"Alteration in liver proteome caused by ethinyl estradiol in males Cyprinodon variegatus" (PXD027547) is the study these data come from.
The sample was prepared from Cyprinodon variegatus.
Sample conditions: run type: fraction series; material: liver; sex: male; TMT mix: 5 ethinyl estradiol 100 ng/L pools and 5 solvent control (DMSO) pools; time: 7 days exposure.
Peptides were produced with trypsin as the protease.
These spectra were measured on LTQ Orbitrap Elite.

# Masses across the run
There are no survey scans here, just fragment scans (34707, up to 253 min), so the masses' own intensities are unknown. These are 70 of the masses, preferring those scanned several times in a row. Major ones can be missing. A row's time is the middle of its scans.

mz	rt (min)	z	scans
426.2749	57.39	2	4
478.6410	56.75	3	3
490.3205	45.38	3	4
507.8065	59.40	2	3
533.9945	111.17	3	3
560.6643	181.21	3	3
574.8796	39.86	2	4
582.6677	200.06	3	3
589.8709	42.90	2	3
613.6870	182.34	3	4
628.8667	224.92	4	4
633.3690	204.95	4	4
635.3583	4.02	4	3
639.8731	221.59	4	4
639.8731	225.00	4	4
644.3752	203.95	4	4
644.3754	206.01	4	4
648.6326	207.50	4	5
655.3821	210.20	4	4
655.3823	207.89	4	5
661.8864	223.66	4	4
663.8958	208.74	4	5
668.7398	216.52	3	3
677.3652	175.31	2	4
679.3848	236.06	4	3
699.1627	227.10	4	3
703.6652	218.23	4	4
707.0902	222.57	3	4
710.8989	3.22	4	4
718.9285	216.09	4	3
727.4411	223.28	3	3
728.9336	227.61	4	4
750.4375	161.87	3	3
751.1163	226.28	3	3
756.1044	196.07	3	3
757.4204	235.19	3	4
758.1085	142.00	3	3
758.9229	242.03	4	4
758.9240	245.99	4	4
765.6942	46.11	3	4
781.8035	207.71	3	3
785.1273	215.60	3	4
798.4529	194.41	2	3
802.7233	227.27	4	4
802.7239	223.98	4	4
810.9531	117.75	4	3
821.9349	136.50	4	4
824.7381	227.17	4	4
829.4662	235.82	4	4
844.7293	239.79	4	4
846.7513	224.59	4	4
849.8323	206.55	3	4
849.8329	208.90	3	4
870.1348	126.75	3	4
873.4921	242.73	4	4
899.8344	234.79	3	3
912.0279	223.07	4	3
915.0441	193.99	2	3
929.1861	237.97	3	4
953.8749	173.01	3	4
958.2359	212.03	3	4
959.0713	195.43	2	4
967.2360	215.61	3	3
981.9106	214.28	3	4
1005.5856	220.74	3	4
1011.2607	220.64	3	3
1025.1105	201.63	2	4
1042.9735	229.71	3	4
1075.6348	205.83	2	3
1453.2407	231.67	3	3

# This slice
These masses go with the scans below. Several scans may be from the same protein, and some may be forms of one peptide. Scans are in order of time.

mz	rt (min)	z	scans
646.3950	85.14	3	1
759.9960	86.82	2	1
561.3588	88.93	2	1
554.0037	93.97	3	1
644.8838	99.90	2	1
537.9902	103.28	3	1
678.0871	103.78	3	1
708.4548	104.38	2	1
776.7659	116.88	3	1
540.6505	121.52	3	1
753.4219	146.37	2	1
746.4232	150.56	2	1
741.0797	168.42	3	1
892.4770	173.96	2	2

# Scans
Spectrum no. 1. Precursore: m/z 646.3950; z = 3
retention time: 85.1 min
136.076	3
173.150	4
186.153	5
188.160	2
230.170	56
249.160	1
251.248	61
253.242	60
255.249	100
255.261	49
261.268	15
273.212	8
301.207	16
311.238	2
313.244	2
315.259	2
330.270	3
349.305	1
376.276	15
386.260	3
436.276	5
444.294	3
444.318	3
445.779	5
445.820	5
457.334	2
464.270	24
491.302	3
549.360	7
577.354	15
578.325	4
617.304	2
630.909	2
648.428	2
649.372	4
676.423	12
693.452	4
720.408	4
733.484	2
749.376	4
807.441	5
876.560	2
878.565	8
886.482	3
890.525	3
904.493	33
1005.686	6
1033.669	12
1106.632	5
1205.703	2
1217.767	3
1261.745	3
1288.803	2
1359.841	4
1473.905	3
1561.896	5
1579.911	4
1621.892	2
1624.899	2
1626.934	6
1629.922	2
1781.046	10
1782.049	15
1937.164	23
Fragment ions: 376.276: y1, 491.302: y2, 649.372: y4, 720.408: y5, 807.441: y6, 904.493: y7, 1261.745: y8, 1473.905: y10, 301.207: b1, 464.270: b2, 577.354: b3, 676.423: b4, 1217.767: b7, 1288.803: b8, 1359.841: b9, 1561.896: b11, 886.482: y7-H2O, 273.212: a1, 436.276: a2, 549.360: a3, 648.428: a4, 1937.164: precursor, 733.484: int(YIVK[TMT6plex]), 136.076: imm(Y), 230.170: tag ion
Candidate: [TMT6plex]-AYIVK[TMT6plex]PSAASDK[TMT6plex] (confidence 99%)

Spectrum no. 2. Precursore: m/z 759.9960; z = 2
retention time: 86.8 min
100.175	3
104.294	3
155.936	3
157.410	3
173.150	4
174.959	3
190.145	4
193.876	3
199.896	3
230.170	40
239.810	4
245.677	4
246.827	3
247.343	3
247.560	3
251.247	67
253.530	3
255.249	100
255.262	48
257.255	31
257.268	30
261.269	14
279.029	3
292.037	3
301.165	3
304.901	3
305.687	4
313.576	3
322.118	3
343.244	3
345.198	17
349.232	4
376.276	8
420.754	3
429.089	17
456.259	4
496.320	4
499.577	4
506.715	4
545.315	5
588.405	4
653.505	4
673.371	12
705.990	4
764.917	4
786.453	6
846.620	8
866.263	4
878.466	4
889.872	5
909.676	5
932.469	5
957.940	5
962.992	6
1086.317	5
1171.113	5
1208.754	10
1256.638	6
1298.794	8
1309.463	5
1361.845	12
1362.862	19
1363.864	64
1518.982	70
Fragment ions: no ion series assigned
Candidate: not identified

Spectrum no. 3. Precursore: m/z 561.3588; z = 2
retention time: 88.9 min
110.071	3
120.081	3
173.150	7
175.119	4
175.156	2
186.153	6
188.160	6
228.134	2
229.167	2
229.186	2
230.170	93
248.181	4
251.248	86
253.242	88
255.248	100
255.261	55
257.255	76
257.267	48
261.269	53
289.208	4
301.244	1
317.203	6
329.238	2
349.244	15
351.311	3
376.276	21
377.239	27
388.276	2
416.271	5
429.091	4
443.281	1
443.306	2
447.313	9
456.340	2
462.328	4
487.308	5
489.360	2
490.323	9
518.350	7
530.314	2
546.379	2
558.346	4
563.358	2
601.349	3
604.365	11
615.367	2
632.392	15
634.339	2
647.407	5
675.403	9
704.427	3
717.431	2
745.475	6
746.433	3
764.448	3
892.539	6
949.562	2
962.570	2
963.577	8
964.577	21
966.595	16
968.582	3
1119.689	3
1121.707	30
Fragment ions: 376.276: y1, 447.313: y2, 518.350: y3, 329.238: b1, 604.365: b4, 675.403: b5, 746.433: b6, 301.244: a1, 647.407: a5, 1121.707: precursor, 120.081: imm(F), 230.170: tag ion
Candidate: [TMT6plex]-VGFAAAK[TMT6plex] (confidence 30%) or other (confidence 70%)

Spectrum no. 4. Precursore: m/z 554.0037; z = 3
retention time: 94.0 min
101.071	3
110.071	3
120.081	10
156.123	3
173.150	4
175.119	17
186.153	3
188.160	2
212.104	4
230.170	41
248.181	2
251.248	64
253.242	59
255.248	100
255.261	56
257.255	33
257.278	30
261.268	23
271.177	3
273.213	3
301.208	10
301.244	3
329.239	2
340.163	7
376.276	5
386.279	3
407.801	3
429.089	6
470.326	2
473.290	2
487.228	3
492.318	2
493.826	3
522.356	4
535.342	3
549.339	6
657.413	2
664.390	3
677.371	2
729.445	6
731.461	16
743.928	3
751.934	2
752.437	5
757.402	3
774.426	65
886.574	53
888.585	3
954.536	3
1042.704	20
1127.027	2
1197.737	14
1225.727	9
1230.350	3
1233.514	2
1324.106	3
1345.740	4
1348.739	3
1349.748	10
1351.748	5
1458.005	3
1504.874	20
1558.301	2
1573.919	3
Fragment ions: 175.119: y1, 677.371: y5, 774.426: y6, 301.208: b1, 386.279: b3^2+, 886.574: b4, 492.318: b5^2+, 549.339: b6^2+, 1225.727: b7, 271.177: y2-NH3, 757.402: y6-NH3, 273.213: a1, 1197.737: a7, 340.163: int(PNQ), 487.228: int(PNQF), 101.071: imm(Q), 120.081: imm(F), 230.170: tag ion
Candidate: [TMT6plex]-ALK[TMT6plex]DPNQFIR (confidence 99%)

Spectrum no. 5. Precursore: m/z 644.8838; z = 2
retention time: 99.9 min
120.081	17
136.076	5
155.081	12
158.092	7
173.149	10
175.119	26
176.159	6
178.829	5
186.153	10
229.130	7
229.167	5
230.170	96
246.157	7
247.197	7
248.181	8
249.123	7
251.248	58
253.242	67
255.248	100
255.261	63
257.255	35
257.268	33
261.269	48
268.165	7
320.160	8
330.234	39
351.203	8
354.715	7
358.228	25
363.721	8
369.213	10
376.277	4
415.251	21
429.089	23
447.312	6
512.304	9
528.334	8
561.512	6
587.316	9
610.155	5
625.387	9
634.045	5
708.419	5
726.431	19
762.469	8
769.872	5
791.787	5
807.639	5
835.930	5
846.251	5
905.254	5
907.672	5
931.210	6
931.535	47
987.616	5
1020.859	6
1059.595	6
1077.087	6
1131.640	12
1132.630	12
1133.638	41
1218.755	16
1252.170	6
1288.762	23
Fragment ions: 175.119: y1, 246.157: y2, 931.535: y9, 358.228: b1, 512.304: b3, 625.387: b4, 726.431: b5, 158.092: y1-NH3, 229.130: y2-NH3, 708.419: b5-H2O, 330.234: a1, 1288.762: precursor, 120.081: imm(F), 230.170: tag ion
Candidate: [TMT6plex]-QPGITFAVAR (confidence 98%)

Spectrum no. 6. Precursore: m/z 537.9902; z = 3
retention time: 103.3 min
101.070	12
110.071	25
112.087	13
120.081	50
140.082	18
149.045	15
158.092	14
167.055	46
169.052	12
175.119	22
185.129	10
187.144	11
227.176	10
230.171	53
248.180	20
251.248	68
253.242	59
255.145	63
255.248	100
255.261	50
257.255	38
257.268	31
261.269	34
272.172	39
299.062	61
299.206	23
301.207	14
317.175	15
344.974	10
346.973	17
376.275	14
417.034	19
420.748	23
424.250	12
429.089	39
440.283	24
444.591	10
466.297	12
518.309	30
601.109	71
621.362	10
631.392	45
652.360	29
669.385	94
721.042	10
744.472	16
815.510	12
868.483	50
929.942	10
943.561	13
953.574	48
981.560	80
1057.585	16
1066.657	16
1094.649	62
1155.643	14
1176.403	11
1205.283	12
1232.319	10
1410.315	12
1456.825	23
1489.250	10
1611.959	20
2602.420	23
Fragment ions: 175.119: y1, 272.172: y2, 518.309: y4, 631.392: y5, 744.472: y6, 815.510: y7, 943.561: y8, 1155.643: y10, 301.207: b1, 669.385: b4, 868.483: b6, 981.560: b7, 1094.649: b8, 621.362: b9^2+, 158.092: y1-NH3, 255.145: y2-NH3, 440.283: b2-NH3, 652.360: b4-NH3, 953.574: a7, 1066.657: a8, 1611.959: precursor, 101.070: imm(Q), 112.087: imm(R-NH3), 120.081: imm(F), 230.171: tag ion
Candidate: [TMT6plex]-ARPDQAILFVPR (confidence 99%)

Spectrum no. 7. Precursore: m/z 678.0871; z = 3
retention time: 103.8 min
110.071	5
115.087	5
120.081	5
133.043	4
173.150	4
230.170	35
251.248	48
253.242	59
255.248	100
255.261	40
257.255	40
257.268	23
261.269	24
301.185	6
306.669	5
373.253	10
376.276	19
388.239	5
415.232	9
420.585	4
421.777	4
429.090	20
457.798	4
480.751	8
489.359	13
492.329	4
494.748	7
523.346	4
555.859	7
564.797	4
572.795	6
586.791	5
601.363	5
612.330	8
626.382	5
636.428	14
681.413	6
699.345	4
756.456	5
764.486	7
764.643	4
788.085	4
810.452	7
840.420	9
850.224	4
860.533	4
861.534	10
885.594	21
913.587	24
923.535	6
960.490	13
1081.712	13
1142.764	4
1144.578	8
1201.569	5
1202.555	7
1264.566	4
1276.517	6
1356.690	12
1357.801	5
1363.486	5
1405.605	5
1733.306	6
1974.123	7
Fragment ions: 376.276: y1, 523.346: y2, 681.413: y4, 810.452: y5, 923.535: y6, 388.239: b2, 373.253: b3^2+, 421.777: b4^2+, 913.587: b5, 885.594: a5, 120.081: imm(F), 230.170: tag ion
Candidate: [TMT6plex]-ASK[TMT6plex]PAPVLESAFK[TMT6plex] (confidence 90%)

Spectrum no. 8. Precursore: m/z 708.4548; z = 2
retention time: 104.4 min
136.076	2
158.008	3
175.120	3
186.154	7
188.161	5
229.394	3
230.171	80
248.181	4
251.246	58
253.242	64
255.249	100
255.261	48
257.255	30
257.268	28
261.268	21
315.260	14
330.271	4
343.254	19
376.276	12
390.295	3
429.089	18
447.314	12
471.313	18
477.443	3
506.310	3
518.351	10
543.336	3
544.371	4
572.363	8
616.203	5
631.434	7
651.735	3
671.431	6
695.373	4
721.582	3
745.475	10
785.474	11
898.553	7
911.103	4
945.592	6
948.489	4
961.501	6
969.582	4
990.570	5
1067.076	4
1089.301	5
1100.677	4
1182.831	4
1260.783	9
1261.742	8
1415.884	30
Fragment ions: 376.276: y1, 447.314: y2, 518.351: y3, 631.434: y4, 745.475: y5, 945.592: y7, 343.254: b1, 471.313: b2, 572.363: b3, 671.431: b4, 785.474: b5, 898.553: b6, 969.582: b7, 315.260: a1, 544.371: a3, 230.171: tag ion
Candidate: [TMT6plex]-LQTVNLAAK[TMT6plex] (confidence 99%)

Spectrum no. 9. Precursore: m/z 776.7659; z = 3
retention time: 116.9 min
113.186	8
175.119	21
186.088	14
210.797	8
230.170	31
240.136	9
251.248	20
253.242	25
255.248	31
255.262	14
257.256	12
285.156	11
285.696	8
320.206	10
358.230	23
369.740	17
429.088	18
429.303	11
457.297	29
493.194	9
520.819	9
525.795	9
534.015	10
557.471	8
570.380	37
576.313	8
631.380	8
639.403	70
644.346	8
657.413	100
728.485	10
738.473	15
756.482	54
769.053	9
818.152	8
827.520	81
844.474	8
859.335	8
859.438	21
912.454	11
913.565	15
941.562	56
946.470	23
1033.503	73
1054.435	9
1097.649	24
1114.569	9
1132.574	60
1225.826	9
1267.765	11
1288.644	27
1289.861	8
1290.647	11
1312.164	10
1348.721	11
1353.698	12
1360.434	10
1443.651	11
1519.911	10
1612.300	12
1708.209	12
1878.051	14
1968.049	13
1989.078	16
Fragment ions: 175.119: y1, 644.346: y5, 859.438: y7, 946.470: y8, 1033.503: y9, 1132.574: y10, 358.230: b1, 457.297: b2, 570.380: b3, 657.413: b4, 756.482: b5, 827.520: b6, 941.562: b7, 1097.649: b9, 1114.569: y10-H2O, 639.403: b4-H2O, 738.473: b5-H2O, 429.303: a2, 728.485: a5, 913.565: a7, 186.088: int(AN), 285.156: int(VAN), 230.170: tag ion
Candidate: [TMT6plex]-QVLSVANVGVVSSSQNNLQR (confidence 99%)

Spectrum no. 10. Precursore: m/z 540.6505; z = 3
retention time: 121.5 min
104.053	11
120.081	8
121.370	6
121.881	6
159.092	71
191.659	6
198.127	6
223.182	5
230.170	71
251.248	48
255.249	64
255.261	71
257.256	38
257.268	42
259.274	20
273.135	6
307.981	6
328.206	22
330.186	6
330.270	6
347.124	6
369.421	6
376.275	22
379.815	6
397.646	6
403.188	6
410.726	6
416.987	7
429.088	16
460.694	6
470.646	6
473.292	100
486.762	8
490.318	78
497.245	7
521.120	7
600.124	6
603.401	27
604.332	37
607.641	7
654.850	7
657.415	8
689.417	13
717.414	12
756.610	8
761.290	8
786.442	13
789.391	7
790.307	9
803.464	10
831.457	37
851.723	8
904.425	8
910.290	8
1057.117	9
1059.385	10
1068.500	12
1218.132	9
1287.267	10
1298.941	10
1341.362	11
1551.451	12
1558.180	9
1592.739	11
Fragment ions: 376.275: y1, 490.318: y2, 603.401: y3, 473.292: b2, 604.332: b3, 717.414: b4, 831.457: b5, 330.270: a1, 689.417: a4, 803.464: a5, 104.053: imm(M), 159.092: imm(W), 230.170: tag ion
Candidate: K[TMT6plex]DMLNWLNK[TMT6plex] (confidence 95%)

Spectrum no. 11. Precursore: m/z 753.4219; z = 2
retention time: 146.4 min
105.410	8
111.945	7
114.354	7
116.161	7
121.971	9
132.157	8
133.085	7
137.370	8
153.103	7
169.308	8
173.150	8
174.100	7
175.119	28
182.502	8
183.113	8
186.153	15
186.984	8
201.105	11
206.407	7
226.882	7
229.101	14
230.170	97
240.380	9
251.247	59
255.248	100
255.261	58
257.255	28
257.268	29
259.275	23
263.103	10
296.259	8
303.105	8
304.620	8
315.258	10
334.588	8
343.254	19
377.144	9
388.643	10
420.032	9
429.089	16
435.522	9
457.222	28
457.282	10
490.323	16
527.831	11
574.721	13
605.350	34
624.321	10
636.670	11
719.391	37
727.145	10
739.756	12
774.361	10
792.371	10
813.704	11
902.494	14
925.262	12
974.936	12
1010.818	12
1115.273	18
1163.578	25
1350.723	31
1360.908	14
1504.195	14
Fragment ions: 175.119: y1, 1163.578: y10, 343.254: b1, 490.323: b2, 605.350: b3, 719.391: b4, 457.222: y4-NH3, 315.258: a1, 230.170: tag ion
Candidate: [TMT6plex]-LFDNITVPMAR (confidence 98%)

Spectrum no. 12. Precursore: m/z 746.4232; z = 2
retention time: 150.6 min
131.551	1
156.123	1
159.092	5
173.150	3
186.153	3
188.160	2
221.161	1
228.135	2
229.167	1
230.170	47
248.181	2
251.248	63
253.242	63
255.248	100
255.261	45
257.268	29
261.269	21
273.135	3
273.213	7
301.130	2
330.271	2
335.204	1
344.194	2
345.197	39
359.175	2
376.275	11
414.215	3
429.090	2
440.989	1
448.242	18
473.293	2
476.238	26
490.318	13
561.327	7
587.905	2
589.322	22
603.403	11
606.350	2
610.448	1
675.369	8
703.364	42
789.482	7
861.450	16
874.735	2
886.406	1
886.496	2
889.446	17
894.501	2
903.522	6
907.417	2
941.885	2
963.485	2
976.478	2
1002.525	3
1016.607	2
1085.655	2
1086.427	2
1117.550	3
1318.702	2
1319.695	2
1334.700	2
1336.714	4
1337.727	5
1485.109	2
Relative to scan 10, the neutral mass is about 128.10 Da lighter. Recurring here: scan 10's y1, y2 and y3. Moved by the same mass: that scan's b2 to 345.197 (b1 here), b3 to 476.238 (b2 here), b4 to 589.322 (b3 here), b5 to 703.364 (b4 here).
Fragment ions: 376.275: y1, 490.318: y2, 603.403: y3, 789.482: y4, 903.522: y5, 1016.607: y6, 345.197: b1, 476.238: b2, 589.322: b3, 703.364: b4, 889.446: b5, 1002.525: b6, 473.293: y2-NH3, 886.496: y5-NH3, 448.242: a2, 561.327: a3, 675.369: a4, 861.450: a5, 359.175: int(MLN), 414.215: int(LNW), 159.092: imm(W), 230.170: tag ion
Candidate: [TMT6plex]-DMLNWLNK[TMT6plex] (confidence 99%)

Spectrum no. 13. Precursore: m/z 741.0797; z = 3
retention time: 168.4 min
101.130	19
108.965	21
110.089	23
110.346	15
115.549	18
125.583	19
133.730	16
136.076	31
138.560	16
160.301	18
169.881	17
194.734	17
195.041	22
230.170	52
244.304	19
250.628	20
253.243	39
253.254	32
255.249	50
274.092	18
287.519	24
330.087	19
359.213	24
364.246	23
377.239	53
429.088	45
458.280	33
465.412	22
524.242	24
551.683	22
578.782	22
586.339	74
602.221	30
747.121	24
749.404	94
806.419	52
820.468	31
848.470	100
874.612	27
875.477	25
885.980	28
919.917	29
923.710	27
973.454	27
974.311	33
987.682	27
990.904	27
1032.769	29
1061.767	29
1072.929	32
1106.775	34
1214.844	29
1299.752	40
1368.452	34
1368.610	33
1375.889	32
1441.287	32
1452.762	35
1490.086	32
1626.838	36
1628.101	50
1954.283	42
Fragment ions: 806.419: y7, 359.213: b1, 458.280: b2, 586.339: b3, 749.404: b4, 848.470: b5, 136.076: imm(Y), 230.170: tag ion
Candidate: [TMT6plex]-EVQYVVLQNIATMSIQR (confidence 90%)

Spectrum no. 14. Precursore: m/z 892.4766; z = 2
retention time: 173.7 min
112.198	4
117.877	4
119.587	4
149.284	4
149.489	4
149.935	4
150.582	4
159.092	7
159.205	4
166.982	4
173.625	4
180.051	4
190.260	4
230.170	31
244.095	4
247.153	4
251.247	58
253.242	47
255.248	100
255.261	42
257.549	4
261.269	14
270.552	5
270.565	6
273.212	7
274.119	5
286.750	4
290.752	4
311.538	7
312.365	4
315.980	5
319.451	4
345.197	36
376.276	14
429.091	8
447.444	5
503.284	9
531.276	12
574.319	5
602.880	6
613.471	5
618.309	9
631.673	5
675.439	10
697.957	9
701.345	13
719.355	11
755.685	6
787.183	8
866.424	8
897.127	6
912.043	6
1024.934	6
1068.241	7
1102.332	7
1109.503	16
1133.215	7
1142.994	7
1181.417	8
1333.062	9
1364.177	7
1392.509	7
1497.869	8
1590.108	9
Fragment ions: 376.276: y1, 675.439: y3, 345.197: b1, 531.276: b2, 618.309: b3, 719.355: b4, 866.424: b5, 1109.503: b7, 701.345: b4-H2O, 503.284: a2, 159.092: imm(W), 230.170: tag ion
Candidate: [TMT6plex]-DWSTFQDWLK[TMT6plex] (confidence 99%)

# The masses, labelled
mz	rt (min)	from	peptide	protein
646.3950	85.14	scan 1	[TMT6plex]-AYIVK[TMT6plex]PSAASDK[TMT6plex]	Carboxymethylenebutenolidase homolog (A0A3Q2DTG9)
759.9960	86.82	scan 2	not assigned	-
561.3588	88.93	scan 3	[TMT6plex]-VGFAAAK[TMT6plex] (only a guess)	Cathepsin D-like (A0A3Q2FFH7), if the peptide is right
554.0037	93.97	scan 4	[TMT6plex]-ALK[TMT6plex]DPNQFIR	AP-3 complex subunit beta (A0A3Q2CYV7)
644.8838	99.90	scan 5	[TMT6plex]-QPGITFAVAR	Cathepsin D-like (A0A3Q2FFH7)
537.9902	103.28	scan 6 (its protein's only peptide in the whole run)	[TMT6plex]-ARPDQAILFVPR	X-prolyl aminopeptidase 3, mitochondrial (A0A3Q2GGR0) (rests on one peptide)
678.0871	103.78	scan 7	[TMT6plex]-ASK[TMT6plex]PAPVLESAFK[TMT6plex]	AP-3 complex subunit beta (A0A3Q2CYV7)
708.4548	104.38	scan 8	[TMT6plex]-LQTVNLAAK[TMT6plex]	AP-3 complex subunit beta (A0A3Q2CYV7)
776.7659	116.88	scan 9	[TMT6plex]-QVLSVANVGVVSSSQNNLQR	AP-3 complex subunit beta (A0A3Q2CYV7)
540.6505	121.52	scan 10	K[TMT6plex]DMLNWLNK[TMT6plex]	Carboxymethylenebutenolidase homolog (A0A3Q2DTG9)
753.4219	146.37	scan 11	[TMT6plex]-LFDNITVPMAR	AP-3 complex subunit beta (A0A3Q2CYV7)
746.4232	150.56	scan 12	[TMT6plex]-DMLNWLNK[TMT6plex]	Carboxymethylenebutenolidase homolog (A0A3Q2DTG9)
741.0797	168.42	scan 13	[TMT6plex]-EVQYVVLQNIATMSIQR	AP-3 complex subunit beta (A0A3Q2CYV7)
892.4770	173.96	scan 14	[TMT6plex]-DWSTFQDWLK[TMT6plex]	Carboxymethylenebutenolidase homolog (A0A3Q2DTG9)

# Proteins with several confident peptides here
- Scans 1, 10, 12 and 14: 4 peptides of Carboxymethylenebutenolidase homolog (A0A3Q2DTG9). These scans cover residues 32-43, 90-99 and 235-243 of its 245 residues.
- Scans 4, 7, 8, 9, 11 and 13: 6 peptides of AP-3 complex subunit beta (A0A3Q2CYV7). These scans cover residues 142-151, 367-383, 505-515, 553-561, 619-631 and 1053-1072 of its 1122 residues.